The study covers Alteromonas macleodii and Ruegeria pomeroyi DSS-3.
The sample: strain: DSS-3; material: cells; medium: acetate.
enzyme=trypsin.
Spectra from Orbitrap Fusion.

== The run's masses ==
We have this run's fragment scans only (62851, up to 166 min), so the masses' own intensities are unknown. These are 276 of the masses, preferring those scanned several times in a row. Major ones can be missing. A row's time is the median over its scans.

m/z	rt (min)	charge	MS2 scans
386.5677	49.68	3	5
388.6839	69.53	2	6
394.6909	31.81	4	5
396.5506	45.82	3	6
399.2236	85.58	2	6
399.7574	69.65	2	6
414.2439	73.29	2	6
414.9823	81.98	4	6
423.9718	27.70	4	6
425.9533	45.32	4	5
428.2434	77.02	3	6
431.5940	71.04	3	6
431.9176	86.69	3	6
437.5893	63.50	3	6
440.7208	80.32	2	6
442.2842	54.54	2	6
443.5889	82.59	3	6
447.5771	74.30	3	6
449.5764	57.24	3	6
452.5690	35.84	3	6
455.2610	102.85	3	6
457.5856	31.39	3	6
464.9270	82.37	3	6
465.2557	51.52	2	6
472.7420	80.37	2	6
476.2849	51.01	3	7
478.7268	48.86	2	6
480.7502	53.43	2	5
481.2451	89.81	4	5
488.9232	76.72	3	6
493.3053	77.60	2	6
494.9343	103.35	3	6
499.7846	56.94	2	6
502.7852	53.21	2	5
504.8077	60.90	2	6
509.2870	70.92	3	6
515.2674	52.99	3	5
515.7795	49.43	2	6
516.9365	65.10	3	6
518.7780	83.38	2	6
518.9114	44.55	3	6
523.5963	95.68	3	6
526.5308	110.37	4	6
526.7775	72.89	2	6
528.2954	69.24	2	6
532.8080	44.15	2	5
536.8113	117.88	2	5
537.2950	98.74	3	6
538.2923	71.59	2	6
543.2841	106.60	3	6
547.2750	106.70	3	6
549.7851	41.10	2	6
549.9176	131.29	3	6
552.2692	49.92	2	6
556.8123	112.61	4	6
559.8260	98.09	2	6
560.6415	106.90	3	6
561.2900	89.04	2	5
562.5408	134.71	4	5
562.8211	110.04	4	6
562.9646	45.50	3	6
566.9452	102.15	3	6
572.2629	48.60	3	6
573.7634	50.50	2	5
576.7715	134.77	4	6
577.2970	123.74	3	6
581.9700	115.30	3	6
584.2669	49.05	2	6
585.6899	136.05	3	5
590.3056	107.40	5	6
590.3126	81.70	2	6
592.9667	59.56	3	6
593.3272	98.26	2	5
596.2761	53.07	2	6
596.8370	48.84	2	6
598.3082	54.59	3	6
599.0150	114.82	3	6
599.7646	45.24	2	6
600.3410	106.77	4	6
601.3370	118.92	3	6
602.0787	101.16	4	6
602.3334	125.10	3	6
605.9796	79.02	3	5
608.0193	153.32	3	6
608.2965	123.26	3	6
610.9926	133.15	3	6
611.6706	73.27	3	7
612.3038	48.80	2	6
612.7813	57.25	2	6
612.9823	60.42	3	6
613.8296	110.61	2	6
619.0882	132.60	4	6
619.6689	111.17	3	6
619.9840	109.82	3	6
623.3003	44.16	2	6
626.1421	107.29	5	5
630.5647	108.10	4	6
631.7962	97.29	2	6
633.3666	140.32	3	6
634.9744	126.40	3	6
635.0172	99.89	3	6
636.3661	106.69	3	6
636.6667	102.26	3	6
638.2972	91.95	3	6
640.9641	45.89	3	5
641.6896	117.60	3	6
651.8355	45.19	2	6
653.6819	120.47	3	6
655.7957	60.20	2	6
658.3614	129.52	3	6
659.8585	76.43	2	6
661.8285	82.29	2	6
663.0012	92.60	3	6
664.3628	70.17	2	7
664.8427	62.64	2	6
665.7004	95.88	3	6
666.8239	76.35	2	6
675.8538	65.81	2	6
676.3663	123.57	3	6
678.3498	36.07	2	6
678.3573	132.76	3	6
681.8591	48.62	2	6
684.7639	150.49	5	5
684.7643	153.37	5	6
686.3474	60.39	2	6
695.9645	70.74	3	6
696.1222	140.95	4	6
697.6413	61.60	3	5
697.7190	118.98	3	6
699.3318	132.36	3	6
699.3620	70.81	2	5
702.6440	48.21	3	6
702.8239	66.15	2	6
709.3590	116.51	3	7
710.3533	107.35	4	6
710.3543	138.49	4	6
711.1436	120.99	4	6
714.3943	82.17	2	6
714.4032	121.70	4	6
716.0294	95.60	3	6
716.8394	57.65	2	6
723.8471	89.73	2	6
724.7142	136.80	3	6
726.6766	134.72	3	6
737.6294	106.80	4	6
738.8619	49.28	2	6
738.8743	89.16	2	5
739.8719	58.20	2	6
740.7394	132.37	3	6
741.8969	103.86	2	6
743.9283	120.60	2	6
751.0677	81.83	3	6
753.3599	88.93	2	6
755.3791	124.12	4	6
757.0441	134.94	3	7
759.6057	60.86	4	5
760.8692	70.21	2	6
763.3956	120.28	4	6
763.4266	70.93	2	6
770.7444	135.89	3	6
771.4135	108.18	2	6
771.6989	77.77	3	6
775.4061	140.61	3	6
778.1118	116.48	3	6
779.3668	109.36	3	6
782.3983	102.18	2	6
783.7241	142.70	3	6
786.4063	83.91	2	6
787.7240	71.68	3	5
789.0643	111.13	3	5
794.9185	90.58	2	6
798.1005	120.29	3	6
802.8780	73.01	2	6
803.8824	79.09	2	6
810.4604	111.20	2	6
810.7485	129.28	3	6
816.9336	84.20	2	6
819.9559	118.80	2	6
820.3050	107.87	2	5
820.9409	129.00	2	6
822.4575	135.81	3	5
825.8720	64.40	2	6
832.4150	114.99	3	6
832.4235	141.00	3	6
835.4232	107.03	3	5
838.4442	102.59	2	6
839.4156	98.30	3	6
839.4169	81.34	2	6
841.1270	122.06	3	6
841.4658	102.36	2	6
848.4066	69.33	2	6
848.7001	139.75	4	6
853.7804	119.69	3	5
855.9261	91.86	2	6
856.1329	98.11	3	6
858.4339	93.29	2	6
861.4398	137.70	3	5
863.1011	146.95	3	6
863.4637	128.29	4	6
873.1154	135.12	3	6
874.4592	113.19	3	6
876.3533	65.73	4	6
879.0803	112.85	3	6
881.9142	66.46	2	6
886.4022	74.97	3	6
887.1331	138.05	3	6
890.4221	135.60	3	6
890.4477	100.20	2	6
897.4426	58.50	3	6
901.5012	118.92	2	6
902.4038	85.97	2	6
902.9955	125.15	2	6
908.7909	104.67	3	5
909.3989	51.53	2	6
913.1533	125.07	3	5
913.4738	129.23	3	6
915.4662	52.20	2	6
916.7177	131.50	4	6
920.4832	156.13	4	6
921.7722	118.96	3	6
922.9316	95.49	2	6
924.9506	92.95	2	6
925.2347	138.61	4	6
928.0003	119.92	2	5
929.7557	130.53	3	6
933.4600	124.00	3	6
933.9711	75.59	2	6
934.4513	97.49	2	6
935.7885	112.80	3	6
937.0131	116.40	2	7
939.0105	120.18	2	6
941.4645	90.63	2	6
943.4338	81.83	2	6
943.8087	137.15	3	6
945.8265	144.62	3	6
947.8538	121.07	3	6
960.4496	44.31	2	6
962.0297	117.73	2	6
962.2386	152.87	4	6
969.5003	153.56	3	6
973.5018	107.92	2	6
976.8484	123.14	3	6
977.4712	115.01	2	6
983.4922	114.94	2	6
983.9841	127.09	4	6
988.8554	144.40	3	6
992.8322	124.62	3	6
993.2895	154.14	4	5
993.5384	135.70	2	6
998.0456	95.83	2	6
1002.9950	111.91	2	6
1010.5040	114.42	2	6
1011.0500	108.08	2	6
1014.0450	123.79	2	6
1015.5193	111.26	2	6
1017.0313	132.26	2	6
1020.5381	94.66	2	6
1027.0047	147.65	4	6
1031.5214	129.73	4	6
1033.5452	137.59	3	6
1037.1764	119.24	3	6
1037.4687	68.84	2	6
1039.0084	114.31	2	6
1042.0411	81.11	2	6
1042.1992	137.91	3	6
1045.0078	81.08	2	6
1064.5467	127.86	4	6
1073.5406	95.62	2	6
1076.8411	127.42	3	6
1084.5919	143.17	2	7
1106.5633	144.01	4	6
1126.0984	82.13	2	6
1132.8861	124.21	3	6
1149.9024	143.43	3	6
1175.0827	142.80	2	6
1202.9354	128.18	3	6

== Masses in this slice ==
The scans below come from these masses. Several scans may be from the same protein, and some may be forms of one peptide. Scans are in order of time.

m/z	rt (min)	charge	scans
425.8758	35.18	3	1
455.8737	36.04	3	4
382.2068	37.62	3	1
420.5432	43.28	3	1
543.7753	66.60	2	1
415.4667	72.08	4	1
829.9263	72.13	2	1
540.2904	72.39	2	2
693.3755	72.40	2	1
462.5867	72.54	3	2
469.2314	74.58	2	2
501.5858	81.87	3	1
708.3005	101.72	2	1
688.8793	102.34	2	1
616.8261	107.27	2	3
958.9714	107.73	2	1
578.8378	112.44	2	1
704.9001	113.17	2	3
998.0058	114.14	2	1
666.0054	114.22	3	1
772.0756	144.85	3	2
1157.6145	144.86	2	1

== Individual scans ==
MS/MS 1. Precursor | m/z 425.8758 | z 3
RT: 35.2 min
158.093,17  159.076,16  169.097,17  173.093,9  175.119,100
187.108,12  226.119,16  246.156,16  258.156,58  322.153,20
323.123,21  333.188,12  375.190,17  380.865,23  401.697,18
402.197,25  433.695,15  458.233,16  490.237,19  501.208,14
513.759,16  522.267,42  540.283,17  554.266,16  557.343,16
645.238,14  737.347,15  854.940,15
Peptide: APQISADRDM(ox)R, 95%
Source protein: DUF1499 domain-containing protein (SPO2463, Q5LQM5)
Fragment assignments:
y1-NH3: 158.09
b2: 169.10
y1: 175.12
y2-CH4SO: 258.16
y2: 322.15
y7-CH4SO 2+: 401.70
y10 3+: 402.20
y7 2+: 433.70
y8 2+: 490.24
y9-CH4SO 2+: 522.27
y9 2+: 554.27

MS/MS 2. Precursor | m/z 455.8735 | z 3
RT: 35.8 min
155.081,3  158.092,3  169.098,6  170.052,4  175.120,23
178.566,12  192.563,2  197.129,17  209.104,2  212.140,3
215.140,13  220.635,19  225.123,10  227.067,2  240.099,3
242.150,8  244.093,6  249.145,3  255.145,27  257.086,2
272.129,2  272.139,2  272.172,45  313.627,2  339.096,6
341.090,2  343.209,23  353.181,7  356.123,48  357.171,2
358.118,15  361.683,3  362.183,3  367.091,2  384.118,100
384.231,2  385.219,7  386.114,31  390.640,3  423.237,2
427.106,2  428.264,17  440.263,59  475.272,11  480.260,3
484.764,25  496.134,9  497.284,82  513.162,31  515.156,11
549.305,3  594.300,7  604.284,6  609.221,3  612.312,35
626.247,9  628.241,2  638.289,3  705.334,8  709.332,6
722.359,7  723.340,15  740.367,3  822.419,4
Peptide: unidentified

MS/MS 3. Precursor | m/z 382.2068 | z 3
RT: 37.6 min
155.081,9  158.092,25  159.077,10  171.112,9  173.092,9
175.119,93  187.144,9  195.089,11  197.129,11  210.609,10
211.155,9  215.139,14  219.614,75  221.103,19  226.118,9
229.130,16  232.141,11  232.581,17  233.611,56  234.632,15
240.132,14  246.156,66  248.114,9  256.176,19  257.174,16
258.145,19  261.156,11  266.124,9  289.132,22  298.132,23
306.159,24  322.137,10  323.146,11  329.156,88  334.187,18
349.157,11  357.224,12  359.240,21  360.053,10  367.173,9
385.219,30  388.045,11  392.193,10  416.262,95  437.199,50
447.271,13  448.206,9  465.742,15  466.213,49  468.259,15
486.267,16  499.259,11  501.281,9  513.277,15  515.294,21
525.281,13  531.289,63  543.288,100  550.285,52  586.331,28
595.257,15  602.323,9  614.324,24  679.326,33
Peptide: RVETGADGLAR, 99%
Source protein: DUF1499 domain-containing protein (SPO2463, Q5LQM5)
Fragment assignments:
y1-NH3: 158.09
int TG: 159.08
int GL: 171.11
y1: 175.12
y2-NH3: 229.13
b4-H2O 2+: 234.63
y2: 246.16
b2: 256.18
a3: 357.22
y3: 359.24
b3: 385.22
y4: 416.26
b4-H2O: 468.26
b4: 486.27
y5-H2O: 513.28
a5: 515.29
b5-H2O: 525.28
y5: 531.29
b5: 543.29
a6: 586.33
y6: 602.32
b6: 614.32

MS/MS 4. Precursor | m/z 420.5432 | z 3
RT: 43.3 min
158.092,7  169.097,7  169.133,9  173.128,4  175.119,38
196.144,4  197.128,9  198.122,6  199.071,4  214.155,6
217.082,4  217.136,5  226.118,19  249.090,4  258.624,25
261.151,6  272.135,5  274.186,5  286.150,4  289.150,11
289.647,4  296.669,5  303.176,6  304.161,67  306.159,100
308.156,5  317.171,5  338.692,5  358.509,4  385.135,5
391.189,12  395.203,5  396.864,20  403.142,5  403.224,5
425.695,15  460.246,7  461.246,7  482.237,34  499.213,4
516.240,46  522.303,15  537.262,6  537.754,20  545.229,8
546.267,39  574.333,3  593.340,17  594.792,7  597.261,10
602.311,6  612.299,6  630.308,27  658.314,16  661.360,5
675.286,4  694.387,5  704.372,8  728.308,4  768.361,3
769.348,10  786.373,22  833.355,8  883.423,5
Relative to scan 1, this peptide measures about 16.00 Da lighter. The peaks in common include that scan's b2 and y1. Shifted by that mass, divided by the ion's charge: scan 1's y2 to 306.16, y7 2+ to 425.70, y8 2+ to 482.24, y9 2+ to 546.27, y10 3+ to 396.86.
Peptide: APQISADRDMR, 99%
Source protein: DUF1499 domain-containing protein (SPO2463, Q5LQM5)
Fragment assignments:
y1-NH3: 158.09
b2: 169.10
y1: 175.12
y4 2+: 289.15
y2: 306.16
y10 3+: 396.86
y7 2+: 425.70
y8 2+: 482.24
y9-H2O 2+: 537.26
y9-NH3 2+: 537.75
y9 2+: 546.27
y10 2+: 594.79
int PQISAD: 612.30
precursor 2+: 630.31
y5-NH3: 675.29
y7-NH3: 833.36

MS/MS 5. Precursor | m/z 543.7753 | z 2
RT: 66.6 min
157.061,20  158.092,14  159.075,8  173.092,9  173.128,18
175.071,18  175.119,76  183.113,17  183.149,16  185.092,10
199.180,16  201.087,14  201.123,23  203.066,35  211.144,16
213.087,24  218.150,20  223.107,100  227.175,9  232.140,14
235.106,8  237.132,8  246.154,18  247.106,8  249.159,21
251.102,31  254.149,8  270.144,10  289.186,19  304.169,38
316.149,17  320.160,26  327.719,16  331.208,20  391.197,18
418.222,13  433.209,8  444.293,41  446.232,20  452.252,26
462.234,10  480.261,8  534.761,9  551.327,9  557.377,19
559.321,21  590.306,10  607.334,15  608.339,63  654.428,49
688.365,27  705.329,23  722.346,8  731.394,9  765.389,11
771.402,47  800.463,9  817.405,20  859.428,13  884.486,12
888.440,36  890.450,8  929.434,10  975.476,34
Peptide: SDLYGVYAAK, 99%
Source protein: DNA replication and repair protein RecF (recF, Q5LWV2)
Fragment assignments:
a2: 175.07
y2-NH3: 201.12
b2: 203.07
y2: 218.15
y3: 289.19
b3: 316.15
int YGV: 320.16
int GVYA: 391.20
y4: 452.25
y6: 608.34
y7: 771.40
y8: 884.49

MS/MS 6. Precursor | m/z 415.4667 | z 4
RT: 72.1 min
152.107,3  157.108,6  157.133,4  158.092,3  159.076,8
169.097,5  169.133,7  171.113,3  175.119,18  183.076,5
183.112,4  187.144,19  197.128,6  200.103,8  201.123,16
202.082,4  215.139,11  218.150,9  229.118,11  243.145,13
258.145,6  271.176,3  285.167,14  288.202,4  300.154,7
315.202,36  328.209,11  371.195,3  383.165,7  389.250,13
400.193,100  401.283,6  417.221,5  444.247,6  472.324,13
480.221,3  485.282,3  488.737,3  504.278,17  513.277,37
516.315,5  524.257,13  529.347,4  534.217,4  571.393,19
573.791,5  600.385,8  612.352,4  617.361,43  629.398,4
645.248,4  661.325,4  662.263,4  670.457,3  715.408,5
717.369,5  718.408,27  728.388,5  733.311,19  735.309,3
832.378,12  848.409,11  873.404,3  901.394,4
Peptide: RQDIVAQMMRDPAK, 99%
Source protein: NADH-quinone oxidoreductase subunit J (nuoJ, Q5LPT2)
Fragment assignments:
y2-NH3: 201.12
y2: 218.15
b2: 285.17
y3: 315.20
b3-NH3: 383.17
b3: 400.19
y8-NH3 2+: 480.22
a4: 485.28
y8 2+: 488.74
b4: 513.28
y9 2+: 524.26
int MMRD: 534.22
y10 2+: 573.79
b5: 612.35
y6: 717.37
y7: 848.41
Apparently also in the isolation window: TGVVALIR/2 at m/z 414.77, with b2 159.08, y1 175.12, b3 258.15, y2 288.20, y4 472.32, y5 571.39, y6 670.46

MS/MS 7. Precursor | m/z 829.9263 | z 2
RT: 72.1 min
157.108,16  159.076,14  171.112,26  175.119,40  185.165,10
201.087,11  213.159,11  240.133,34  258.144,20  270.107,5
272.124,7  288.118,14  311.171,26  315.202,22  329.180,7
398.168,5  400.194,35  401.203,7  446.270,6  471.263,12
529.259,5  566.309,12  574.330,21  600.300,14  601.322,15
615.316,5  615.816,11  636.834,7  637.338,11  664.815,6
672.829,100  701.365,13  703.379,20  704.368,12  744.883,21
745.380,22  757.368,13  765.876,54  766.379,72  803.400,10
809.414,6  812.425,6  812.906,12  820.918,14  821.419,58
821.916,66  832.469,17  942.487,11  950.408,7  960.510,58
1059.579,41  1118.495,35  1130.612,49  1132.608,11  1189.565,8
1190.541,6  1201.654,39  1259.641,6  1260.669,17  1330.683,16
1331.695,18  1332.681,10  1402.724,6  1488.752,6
Peptide: RQDIVAQMMRDPAK, 90%
Source protein: NADH-quinone oxidoreductase subunit J (nuoJ, Q5LPT2)
Fragment assignments:
y3: 315.20
b3: 400.19
b10 2+: 615.32
b11 2+: 672.83
precursor-H2O 2+: 820.92
precursor-NH3 2+: 821.42
precursor-NH3 2+ isotope: 821.92
b8: 942.49
Apparently also in the isolation window: GLSAEAAVEKEQSLAR/2 at m/z 829.93, with b2 171.11, y1 175.12, b3 258.14, b4 329.18, y4 446.27, b6 529.26, y5 574.33, b7 600.30, y8 960.51, y9 1059.58, y10 1130.61, y11 1201.65

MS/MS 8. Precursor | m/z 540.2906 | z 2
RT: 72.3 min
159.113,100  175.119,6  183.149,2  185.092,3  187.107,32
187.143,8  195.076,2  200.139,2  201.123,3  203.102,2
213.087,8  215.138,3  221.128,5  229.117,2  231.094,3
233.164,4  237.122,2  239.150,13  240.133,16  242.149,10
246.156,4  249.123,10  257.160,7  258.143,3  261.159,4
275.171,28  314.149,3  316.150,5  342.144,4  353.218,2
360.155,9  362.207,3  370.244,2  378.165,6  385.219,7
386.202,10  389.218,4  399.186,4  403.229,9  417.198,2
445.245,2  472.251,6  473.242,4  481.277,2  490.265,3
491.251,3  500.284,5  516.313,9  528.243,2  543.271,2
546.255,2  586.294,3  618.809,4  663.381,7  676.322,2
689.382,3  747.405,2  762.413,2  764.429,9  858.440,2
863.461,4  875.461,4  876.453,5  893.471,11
Peptide: SVETFLQKQ, 99%
Source protein: Lipoprotein (SPO1906, Q5LS63)
Fragment assignments:
a2: 159.11
b2: 187.11
int VE-CO: 201.12
int TF-CO: 221.13
int VE: 229.12
int FL-CO: 233.16
int LQ: 242.15
int TF: 249.12
y2-H2O: 257.16
y2-NH3: 258.14
int FL: 261.16
y2: 275.17
b3: 316.15
int ETF-H2O: 360.16
int TFL: 362.21
int LQK: 370.24
int ETF: 378.17
y3-H2O: 385.22
y3-NH3: 386.20
int FLQ: 389.22
b4-H2O: 399.19
y3: 403.23
b4: 417.20
int TFLQ: 490.27
int ETFL: 491.25
y4: 516.31
b5-H2O: 546.26
y5: 663.38
y6-NH3: 747.41
y6: 764.43
y7-H2O: 875.46
y7-NH3: 876.45
y7: 893.47

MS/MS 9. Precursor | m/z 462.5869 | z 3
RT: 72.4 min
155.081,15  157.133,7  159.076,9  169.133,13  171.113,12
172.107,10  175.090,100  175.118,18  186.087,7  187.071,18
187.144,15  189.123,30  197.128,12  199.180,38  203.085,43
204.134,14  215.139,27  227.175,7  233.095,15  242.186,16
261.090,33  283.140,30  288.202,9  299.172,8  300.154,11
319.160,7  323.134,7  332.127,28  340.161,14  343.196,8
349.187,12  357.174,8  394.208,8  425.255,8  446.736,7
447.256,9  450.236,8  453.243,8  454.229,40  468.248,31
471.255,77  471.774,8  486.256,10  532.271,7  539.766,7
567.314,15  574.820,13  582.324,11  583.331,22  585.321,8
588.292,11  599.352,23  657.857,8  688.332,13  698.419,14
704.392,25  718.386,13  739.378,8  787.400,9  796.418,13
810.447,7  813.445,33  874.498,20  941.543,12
Peptide: AMELKDVKPGQGL, 99%
Source protein: NADH-quinone oxidoreductase subunit J (nuoJ, Q5LPT2)
Fragment assignments:
int PG: 155.08
y2-H2O: 171.11
a2: 175.09
int GQ: 186.09
y2: 189.12
b2: 203.09
int ME-CO: 233.10
int LK: 242.19
int ME: 261.09
int PGQ: 283.14
y3-H2O: 299.17
y3-NH3: 300.15
b3: 332.13
int PGQG: 340.16
int KDV: 343.20
y4-NH3: 357.17
b7 2+: 394.21
y5-NH3: 454.23
y5: 471.26
int ELKD: 486.26
y6-NH3: 582.32
y11-H2O 2+: 583.33
y6: 599.35
y12 2+: 657.86
b6: 688.33
y7: 698.42
b7: 787.40
y8-NH3: 796.42
y8: 813.45
y9: 941.54

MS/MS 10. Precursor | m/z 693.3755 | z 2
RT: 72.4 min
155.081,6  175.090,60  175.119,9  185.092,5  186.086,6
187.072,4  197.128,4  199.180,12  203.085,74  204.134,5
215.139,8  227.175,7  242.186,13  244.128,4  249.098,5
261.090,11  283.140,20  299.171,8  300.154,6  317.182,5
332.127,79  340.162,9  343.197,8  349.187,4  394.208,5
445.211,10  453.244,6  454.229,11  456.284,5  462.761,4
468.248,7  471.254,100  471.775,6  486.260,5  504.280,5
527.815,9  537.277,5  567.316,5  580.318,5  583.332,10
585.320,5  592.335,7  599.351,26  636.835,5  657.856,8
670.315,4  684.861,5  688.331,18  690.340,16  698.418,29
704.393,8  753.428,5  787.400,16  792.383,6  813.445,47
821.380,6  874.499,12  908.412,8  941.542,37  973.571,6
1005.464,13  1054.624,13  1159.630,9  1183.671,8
The same neutral mass as scan 9, in a different charge state and at about the same time. Recurring here: that scan's b7, b7 2+, y5, y6, y7, y8, y9 and y12 2+.
Peptide: AMELKDVKPGQGL, 99%
Source protein: NADH-quinone oxidoreductase subunit J (nuoJ, Q5LPT2)
Fragment assignments:
int PG: 155.08
a2: 175.09
int GQ: 186.09
b2: 203.09
int LK: 242.19
int KD: 244.13
int ME: 261.09
int PGQ: 283.14
y3-H2O: 299.17
y3-NH3: 300.15
y3: 317.18
b3: 332.13
int PGQG: 340.16
int KDV: 343.20
b7 2+: 394.21
b4: 445.21
y5-NH3: 454.23
int LKDV: 456.28
y9-NH3 2+: 462.76
y5: 471.25
y10 2+: 527.82
y11-H2O 2+: 583.33
y11 2+: 592.34
y6: 599.35
y12 2+: 657.86
b6-H2O: 670.32
precursor-NH3 2+: 684.86
b6: 688.33
y7: 698.42
b7: 787.40
y8: 813.45
y9: 941.54
y10: 1054.62
y11: 1183.67

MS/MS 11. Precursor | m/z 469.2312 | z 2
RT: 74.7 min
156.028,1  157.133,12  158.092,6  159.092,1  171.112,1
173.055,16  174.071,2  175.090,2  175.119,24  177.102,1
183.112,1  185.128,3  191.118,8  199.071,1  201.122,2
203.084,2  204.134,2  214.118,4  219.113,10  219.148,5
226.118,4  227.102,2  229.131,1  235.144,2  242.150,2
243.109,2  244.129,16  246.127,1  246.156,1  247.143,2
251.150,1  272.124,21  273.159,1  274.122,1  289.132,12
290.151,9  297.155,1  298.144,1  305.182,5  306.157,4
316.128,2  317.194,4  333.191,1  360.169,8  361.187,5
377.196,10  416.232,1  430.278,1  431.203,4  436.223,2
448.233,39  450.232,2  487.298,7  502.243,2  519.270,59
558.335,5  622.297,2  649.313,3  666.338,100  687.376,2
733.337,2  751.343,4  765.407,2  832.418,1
Peptide: DGVFAAAMR, 99%
Source protein: Lipoprotein (SPO1906, Q5LS63)
Fragment assignments:
y1-NH3: 158.09
b2: 173.06
int AM-CO: 175.09
y1: 175.12
int FA-CO: 191.12
int AM: 203.08
int AAA: 214.12
int FA: 219.11
int VF-CO: 219.15
a3: 244.13
int VF: 247.14
b3: 272.12
int AAM: 274.12
y2-NH3: 289.13
int FAA: 290.15
y2: 306.16
y3-NH3: 360.17
int FAAA: 361.19
y3: 377.20
y4-NH3: 431.20
y4: 448.23
y5-NH3: 502.24
y5: 519.27
y6-NH3: 649.31
y6: 666.34
y7: 765.41

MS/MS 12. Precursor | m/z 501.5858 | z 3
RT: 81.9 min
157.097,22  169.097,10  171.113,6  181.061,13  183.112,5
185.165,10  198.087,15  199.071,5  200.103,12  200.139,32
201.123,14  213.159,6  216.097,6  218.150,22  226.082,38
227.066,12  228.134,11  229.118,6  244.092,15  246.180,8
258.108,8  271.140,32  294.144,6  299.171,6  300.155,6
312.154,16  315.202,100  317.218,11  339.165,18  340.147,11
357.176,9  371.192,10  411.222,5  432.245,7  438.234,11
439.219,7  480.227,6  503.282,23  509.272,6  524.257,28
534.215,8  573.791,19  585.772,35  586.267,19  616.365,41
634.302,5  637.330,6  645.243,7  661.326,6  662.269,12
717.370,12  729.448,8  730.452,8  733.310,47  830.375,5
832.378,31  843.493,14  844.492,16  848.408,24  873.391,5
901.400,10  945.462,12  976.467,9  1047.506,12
Relative to scan 6, the neutral mass is about 156.10 Da lighter. The peaks in common include scan 6's y2, y3, y6, y7, y9 2+ and y10 2+. Moved by the same mass: scan 6's b3 to 244.09 (b2 here), b4 to 357.18 (b3 here).
Peptide: QDIVAQMMRDPAK, 99%
Source protein: NADH-quinone oxidoreductase subunit J (nuoJ, Q5LPT2)
Fragment assignments:
int PA: 169.10
int VA: 171.11
int IV-CO: 185.17
int AQ: 200.10
y2-H2O: 200.14
y2-NH3: 201.12
int IV: 213.16
a2: 216.10
y2: 218.15
b2-H2O: 226.08
b2-NH3: 227.07
int DI: 229.12
b2: 244.09
int VAQ: 299.17
y3: 315.20
b3-H2O: 339.17
b3-NH3: 340.15
b3: 357.18
b4-H2O: 438.23
b4-NH3: 439.22
y8-NH3 2+: 480.23
b5-H2O: 509.27
y9 2+: 524.26
int MMRD: 534.22
y10 2+: 573.79
b10-H2O 2+: 585.77
b10-NH3 2+: 586.27
b11-H2O 2+: 634.30
b6-H2O: 637.33
y6: 717.37
y7: 848.41
y8: 976.47
y9: 1047.51
Apparently also in the isolation window: GVNILADAVK/2 at m/z 500.29, with b2 157.10, y2 246.18, b3 271.14, y3 317.22, y4 432.25, y5 503.28, y6 616.37, y7 729.45, y8 843.49

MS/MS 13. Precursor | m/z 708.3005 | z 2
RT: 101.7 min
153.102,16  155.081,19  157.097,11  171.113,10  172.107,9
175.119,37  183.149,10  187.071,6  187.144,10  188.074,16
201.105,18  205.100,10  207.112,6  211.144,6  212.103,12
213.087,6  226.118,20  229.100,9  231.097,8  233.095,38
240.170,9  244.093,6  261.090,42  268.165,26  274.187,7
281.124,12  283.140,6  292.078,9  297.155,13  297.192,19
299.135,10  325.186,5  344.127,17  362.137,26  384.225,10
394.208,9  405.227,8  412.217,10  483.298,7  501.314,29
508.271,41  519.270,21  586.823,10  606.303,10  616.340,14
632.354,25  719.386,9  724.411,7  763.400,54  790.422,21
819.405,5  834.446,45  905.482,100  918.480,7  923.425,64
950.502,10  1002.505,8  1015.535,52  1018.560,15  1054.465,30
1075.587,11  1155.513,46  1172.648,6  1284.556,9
Peptide: METMC(cam)MLNMVR, 99%
Source protein: Uncharacterized protein (SPO2769, Q5LPT0)
Fragment assignments:
y1: 175.12
a2: 233.10
b2: 261.09
y2: 274.19
b3-H2O: 344.13
b3: 362.14
y3: 405.23
y4: 519.27
y5: 632.35
y6: 763.40
y7: 923.43
y8: 1054.47
y9: 1155.51
y10: 1284.56
Apparently also in the isolation window: GLPMPQAITQAMR/2 at m/z 707.37, with b2 171.11, b3 268.17, y5 606.30, y6 719.39, y7 790.42, y8 918.48, y9 1015.54

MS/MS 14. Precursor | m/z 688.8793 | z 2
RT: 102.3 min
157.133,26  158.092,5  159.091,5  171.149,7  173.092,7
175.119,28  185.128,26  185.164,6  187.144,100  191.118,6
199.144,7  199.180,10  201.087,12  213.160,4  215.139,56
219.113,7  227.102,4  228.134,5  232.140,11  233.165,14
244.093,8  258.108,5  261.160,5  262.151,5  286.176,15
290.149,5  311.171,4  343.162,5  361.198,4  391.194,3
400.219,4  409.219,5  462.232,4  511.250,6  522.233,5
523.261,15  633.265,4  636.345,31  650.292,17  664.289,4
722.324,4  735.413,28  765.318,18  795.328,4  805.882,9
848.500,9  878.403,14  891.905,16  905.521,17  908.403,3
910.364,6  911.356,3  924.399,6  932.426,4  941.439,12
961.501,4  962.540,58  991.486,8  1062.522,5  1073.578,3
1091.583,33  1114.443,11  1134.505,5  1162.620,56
Peptide: TLAEGGLVLNFSR, 99%
Source protein: Lipoprotein (SPO1906, Q5LS63)
Fragment assignments:
int LA-CO: 157.13
y1-NH3: 158.09
int AE-CO: 173.09
y1: 175.12
int LA: 185.13
int LV-CO: 185.16
a2: 187.14
int AE: 201.09
int LV: 213.16
b2: 215.14
int LN: 228.13
int EGG: 244.09
int AEG: 258.11
y2: 262.15
b3: 286.18
y3: 409.22
int LNFS: 462.23
b6-H2O: 511.25
y4: 523.26
y5: 636.35
y6: 735.41
y7: 848.50
y8: 905.52
y9: 962.54
y10-H2O: 1073.58
y10: 1091.58
y11: 1162.62

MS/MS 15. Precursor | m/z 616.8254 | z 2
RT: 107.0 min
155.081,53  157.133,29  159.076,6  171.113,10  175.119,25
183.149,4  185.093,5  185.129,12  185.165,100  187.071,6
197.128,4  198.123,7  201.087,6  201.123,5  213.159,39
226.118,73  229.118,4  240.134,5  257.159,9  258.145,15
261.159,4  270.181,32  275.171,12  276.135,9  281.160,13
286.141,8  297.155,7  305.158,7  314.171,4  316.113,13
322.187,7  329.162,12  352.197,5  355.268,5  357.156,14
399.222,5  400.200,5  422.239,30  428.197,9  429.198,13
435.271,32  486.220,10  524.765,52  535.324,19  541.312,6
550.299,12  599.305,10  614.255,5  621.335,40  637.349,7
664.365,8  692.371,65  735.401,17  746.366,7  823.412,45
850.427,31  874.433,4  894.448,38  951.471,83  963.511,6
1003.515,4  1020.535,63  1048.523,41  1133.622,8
Peptide: ALPGAMAADIFR, 99%
Source protein: Uncharacterized protein (SPO2769, Q5LPT0)
Fragment assignments:
a2: 157.13
y1: 175.12
b2: 185.13
int PGA: 226.12
y2-NH3: 305.16
y2: 322.19
int PGAM: 357.16
int PGAMA: 428.20
y3: 435.27
y10 2+: 524.77
y4: 550.30
y5: 621.34
y6: 692.37
y7: 823.41
y8: 894.45
y9: 951.47
y10: 1048.52
Apparently also in the isolation window: VLGLDAELFQK/2 at m/z 616.85, with b2 213.16, b3 270.18, y2 275.17, y3 422.24, y4 535.32, y5 664.37, y6 735.40, y7 850.43, y8 963.51, y9 1020.54, y10 1133.62

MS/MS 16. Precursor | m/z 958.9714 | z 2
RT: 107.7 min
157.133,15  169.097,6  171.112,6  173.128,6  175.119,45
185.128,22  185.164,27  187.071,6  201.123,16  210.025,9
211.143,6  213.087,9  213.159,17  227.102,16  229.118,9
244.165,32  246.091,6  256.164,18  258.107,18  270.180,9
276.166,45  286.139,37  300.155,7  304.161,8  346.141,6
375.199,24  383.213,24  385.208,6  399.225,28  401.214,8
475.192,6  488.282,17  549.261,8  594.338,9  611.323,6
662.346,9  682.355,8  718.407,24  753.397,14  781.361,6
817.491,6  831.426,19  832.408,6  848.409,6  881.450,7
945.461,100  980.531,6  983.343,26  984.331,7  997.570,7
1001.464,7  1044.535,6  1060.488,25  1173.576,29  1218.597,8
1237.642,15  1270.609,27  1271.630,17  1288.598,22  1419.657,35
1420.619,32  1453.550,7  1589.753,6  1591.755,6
Peptide: IVGEVMDIDPADLTGDTR, 90%
Source protein: Uncharacterized protein (SPO1663, Q5LSV3)
Fragment assignments:
int PA: 169.10
y1: 175.12
a2: 185.16
int GE: 187.07
int EV-CO: 201.12
int DP: 213.09
b2: 213.16
int EV: 229.12
b3: 270.18
y2: 276.17
int VGE: 286.14
int ADL: 300.16
int VMD: 346.14
int VGEV: 385.21
b4: 399.23
y5: 549.26
b6-H2O: 611.32
y6: 662.35
y8: 848.41
y9: 945.46
y10: 1060.49
y11: 1173.58
y12: 1288.60

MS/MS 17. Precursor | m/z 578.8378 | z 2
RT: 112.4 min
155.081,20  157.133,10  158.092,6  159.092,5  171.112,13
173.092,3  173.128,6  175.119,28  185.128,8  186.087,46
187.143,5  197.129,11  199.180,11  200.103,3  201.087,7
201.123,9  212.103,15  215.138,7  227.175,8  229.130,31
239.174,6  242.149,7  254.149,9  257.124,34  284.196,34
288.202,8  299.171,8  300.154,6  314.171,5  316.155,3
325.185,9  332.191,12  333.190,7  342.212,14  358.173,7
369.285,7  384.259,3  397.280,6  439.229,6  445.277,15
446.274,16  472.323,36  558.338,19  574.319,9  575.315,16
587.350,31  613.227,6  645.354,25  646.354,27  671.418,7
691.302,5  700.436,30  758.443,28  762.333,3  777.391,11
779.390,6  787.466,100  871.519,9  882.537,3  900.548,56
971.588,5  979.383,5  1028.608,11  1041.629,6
Peptide: GAGALSLDALLR, 99%
Source protein: DoxX (SPO1278, Q5LTY2)
Fragment assignments:
int AL-CO: 157.13
a3: 158.09
int LS-CO: 173.13
y1: 175.12
int AL: 185.13
b3: 186.09
int LL-CO: 199.18
int AGA: 200.10
int LS: 201.12
int LL: 227.18
a4: 229.13
int GAL: 242.15
b4: 257.12
y2: 288.20
int LDA: 300.15
y3-NH3: 384.26
b6-H2O: 439.23
y4: 472.32
y5: 587.35
y6: 700.44
y7: 787.47
y8-H2O: 882.54
y8: 900.55
y9: 971.59
y10: 1028.61
Apparently also in the isolation window: LGLLLAELGQK/2 at m/z 577.86, with b2 171.11, b3 284.20, y3 332.19, b4 397.28, y4 445.28, y5 574.32, y6 645.35, y7 758.44, y8 871.52, y10 1041.63

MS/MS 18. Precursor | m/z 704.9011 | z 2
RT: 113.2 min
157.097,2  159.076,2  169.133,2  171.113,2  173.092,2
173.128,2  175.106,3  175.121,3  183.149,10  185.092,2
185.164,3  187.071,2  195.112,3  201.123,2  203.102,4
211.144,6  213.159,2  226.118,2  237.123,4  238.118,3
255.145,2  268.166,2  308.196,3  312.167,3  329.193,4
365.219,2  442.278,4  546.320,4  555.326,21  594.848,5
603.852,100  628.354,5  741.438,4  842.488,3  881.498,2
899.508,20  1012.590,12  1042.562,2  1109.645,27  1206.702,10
Peptide: TTPPLGTLWLGPR, 99%
Source protein: Uncharacterized protein (SPO2769, Q5LPT0)
Fragment assignments:
int GT: 159.08
int LG: 171.11
a2: 175.11
y1: 175.12
int PL-CO: 183.15
b2-H2O: 185.09
int PP: 195.11
b2: 203.10
int PL: 211.14
y2-NH3: 255.15
int PLG: 268.17
int PPL: 308.20
y3-NH3: 312.17
y3: 329.19
int PPLG: 365.22
y4: 442.28
y10-H2O 2+: 546.32
y10 2+: 555.33
y11-H2O 2+: 594.85
y11 2+: 603.85
y5: 628.35
y6: 741.44
y7: 842.49
y8-H2O: 881.50
y8: 899.51
y9: 1012.59
y10: 1109.65
y11: 1206.70

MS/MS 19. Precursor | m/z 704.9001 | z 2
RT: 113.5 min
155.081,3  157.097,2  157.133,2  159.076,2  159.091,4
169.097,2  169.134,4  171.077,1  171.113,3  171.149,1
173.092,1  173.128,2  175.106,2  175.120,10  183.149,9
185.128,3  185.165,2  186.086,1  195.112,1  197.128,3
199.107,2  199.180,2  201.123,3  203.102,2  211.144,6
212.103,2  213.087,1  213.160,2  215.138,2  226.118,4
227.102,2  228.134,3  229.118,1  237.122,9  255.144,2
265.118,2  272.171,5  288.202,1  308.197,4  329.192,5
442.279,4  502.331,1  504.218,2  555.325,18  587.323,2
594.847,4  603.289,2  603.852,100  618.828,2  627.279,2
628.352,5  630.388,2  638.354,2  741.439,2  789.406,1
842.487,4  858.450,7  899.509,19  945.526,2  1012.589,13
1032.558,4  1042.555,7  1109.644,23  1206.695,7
Same precursor as scan 18 and at about the same time. Recurring here: that scan's y6, y7, y8, y9, y10, y10 2+, y11 and y11 2+.
Peptide: TTPPLGTLWLGPR, 99%
Source protein: Uncharacterized protein (SPO2769, Q5LPT0)
Fragment assignments:
int GP: 155.08
int GT: 159.08
imm W: 159.09
int LG: 171.11
a2: 175.11
y1: 175.12
int PL-CO: 183.15
int PP: 195.11
int TL-H2O: 197.13
int TP: 199.11
b2: 203.10
int PL: 211.14
int TL: 215.14
y2-NH3: 255.14
y2: 272.17
int PPL: 308.20
y3: 329.19
y4: 442.28
y10 2+: 555.33
y11-H2O 2+: 594.85
y11 2+: 603.85
y5: 628.35
y6: 741.44
y7: 842.49
y8: 899.51
y9: 1012.59
y10: 1109.64
y11: 1206.70

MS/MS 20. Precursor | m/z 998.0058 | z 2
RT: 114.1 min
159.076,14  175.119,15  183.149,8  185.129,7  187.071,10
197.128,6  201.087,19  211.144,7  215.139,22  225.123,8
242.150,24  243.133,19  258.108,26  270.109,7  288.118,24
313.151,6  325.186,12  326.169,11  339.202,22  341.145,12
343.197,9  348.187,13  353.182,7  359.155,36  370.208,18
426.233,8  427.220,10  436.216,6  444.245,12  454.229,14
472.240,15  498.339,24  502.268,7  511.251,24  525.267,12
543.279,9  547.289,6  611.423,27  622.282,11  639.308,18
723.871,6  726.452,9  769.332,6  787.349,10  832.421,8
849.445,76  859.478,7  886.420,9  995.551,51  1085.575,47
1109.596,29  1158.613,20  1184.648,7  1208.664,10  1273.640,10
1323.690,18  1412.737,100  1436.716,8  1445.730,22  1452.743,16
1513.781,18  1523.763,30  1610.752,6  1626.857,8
Peptide: TGEALAEDVIFPIQYSNK, 99%
Source protein: Uncharacterized protein (SPO2769, Q5LPT0)
Fragment assignments:
b2: 159.08
int GEA: 258.11
b3-H2O: 270.11
b3: 288.12
int PIQ: 339.20
b4-H2O: 341.15
y3: 348.19
b4: 359.16
a5: 444.25
b5-H2O: 454.23
b5: 472.24
int PIQY: 502.27
y4: 511.25
b6-H2O: 525.27
b6: 543.28
y5-NH3: 622.28
y5: 639.31
b8-H2O: 769.33
b8: 787.35
y7-NH3: 832.42
y7: 849.45
b9: 886.42
y9: 1109.60
y10: 1208.66
y11: 1323.69
y12: 1452.74
y13: 1523.76

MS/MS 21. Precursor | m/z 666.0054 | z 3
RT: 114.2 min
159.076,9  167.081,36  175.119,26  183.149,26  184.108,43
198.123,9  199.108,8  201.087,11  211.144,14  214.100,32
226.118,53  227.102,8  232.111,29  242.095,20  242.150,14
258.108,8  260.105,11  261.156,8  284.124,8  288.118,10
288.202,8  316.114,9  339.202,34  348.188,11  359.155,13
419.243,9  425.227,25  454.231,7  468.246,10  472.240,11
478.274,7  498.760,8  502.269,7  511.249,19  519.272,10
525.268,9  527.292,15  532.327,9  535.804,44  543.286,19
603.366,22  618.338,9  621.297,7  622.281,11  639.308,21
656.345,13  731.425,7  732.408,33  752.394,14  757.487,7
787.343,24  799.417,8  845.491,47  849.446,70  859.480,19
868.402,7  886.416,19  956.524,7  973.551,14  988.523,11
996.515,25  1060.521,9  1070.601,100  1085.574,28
Peptide: TGEALAEDVIFPIQYSNK at M+1, 99%
Source protein: Uncharacterized protein (SPO2769, Q5LPT0)
Fragment assignments:
b2: 159.08
int GEA: 258.11
y2: 261.16
b3: 288.12
int AED: 316.11
int PIQ: 339.20
y3: 348.19
b4: 359.16
y7 2+: 425.23
b5-H2O: 454.23
b5: 472.24
y8 2+: 498.76
int PIQY: 502.27
y4: 511.25
b6-H2O: 525.27
y5-H2O: 621.30
y5-NH3: 622.28
y5: 639.31
y6: 752.39
b8: 787.34
y7: 849.45
b9-H2O: 868.40
b9: 886.42
y8: 996.52

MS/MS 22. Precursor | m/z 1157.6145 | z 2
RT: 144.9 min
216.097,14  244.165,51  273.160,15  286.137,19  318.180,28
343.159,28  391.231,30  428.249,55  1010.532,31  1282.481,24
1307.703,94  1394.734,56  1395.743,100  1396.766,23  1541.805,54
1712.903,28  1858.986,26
Peptide: LGDGIFGLFSPSIGAYSQIFPK, 90%
Source protein: DoxX (SPO1278, Q5LTY2)
Fragment assignments:
int SQ: 216.10
y2: 244.17
b3: 286.14
int GIF: 318.18
b4: 343.16
y3: 391.23
y9: 1010.53
y12: 1307.70
y13: 1394.73
y14: 1541.81
y17: 1858.99

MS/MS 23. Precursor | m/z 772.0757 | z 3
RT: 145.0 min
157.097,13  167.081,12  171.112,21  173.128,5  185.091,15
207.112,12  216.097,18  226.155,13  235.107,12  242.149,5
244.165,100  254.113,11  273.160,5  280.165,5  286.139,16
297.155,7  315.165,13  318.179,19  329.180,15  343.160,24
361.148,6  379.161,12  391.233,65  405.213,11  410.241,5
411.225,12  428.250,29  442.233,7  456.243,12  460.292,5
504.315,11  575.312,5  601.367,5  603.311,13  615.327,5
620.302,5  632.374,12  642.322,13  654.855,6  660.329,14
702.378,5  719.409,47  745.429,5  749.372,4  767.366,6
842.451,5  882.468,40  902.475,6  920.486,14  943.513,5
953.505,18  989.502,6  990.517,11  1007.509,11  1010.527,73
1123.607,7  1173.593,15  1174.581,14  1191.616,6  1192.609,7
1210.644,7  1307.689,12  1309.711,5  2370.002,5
The same neutral mass as scan 22, at another charge and at about the same time. Shared peaks include that scan's b3, b4, y2, y3, y9 and y12.
Peptide: LGDGIFGLFSPSIGAYSQIFPK, 99%
Source protein: DoxX (SPO1278, Q5LTY2)
Fragment assignments:
int SP-CO: 157.10
int SP-H2O: 167.08
b2: 171.11
int SP: 185.09
int FS-CO: 207.11
int SQ: 216.10
y2-H2O: 226.16
int FS: 235.11
int QI: 242.15
y2: 244.17
b3: 286.14
a4: 315.17
int GIF: 318.18
int SQI: 329.18
b4: 343.16
int YSQ-H2O: 361.15
int YSQ: 379.16
y3: 391.23
int GLFS: 405.21
a5: 428.25
b5: 456.24
y4: 504.32
a6: 575.31
b6: 603.31
y5: 632.37
b7-H2O: 642.32
b7: 660.33
y6-NH3: 702.38
y6: 719.41
y7: 882.47
b9-H2O: 902.48
b9: 920.49
y8: 953.51
b10-H2O: 989.50
b10: 1007.51
y9: 1010.53
y10: 1123.61
b12-H2O: 1173.59
y11: 1210.64
y12: 1307.69

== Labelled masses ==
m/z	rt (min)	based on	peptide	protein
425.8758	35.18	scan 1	APQISADRDM(ox)R	DUF1499 domain-containing protein (Q5LQM5)
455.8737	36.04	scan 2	no label	-
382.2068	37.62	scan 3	RVETGADGLAR	DUF1499 domain-containing protein (Q5LQM5)
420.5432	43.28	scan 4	APQISADRDMR	DUF1499 domain-containing protein (Q5LQM5)
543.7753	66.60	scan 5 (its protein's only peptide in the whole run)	SDLYGVYAAK	recF (rests on one peptide)
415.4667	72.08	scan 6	RQDIVAQMMRDPAK	nuoJ
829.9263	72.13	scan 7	RQDIVAQMMRDPAK	nuoJ
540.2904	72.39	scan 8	SVETFLQKQ	Lipoprotein (Q5LS63)
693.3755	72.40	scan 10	AMELKDVKPGQGL	nuoJ
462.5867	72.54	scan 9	AMELKDVKPGQGL	nuoJ
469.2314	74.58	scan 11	DGVFAAAMR	Lipoprotein (Q5LS63)
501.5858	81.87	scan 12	QDIVAQMMRDPAK	nuoJ
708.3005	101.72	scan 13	METMC(cam)MLNMVR	Uncharacterized protein (Q5LPT0)
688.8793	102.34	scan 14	TLAEGGLVLNFSR	Lipoprotein (Q5LS63)
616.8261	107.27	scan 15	ALPGAMAADIFR	Uncharacterized protein (Q5LPT0)
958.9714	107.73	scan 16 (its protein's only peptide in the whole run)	IVGEVMDIDPADLTGDTR	Uncharacterized protein (Q5LSV3) (rests on one peptide)
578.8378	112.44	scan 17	GAGALSLDALLR	DoxX (Q5LTY2)
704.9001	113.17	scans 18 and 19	TTPPLGTLWLGPR	Uncharacterized protein (Q5LPT0)
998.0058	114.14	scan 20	TGEALAEDVIFPIQYSNK	Uncharacterized protein (Q5LPT0)
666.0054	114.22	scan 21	TGEALAEDVIFPIQYSNK at M+1	Uncharacterized protein (Q5LPT0)
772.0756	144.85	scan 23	LGDGIFGLFSPSIGAYSQIFPK	DoxX (Q5LTY2)
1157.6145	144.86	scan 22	LGDGIFGLFSPSIGAYSQIFPK	DoxX (Q5LTY2)

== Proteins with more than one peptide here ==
- Scans 1, 3 and 4: 2 peptides of DUF1499 domain-containing protein (SPO2463, Q5LQM5). These scans cover residues 32-42 and 48-58 of its 134 residues.
- Scans 6, 7, 9, 10 and 12: 3 peptides of NADH-quinone oxidoreductase subunit J (nuoJ, Q5LPT2). These scans cover residues 174-200 of its 200 residues.
- Scans 8, 11 and 14: 3 peptides of Lipoprotein (SPO1906, Q5LS63). These scans cover residues 97-105, 154-166 and 175-183 of its 183 residues.
- Scans 13, 15, 18, 19, 20 and 21: 4 peptides of Uncharacterized protein (SPO2769, Q5LPT0). These scans cover residues 16-28, 32-42, 85-96 and 210-227 of its 289 residues.
- Scans 17, 22 and 23: 2 peptides of DoxX (SPO1278, Q5LTY2). These scans cover residues 47-68 and 168-179 of its 187 residues.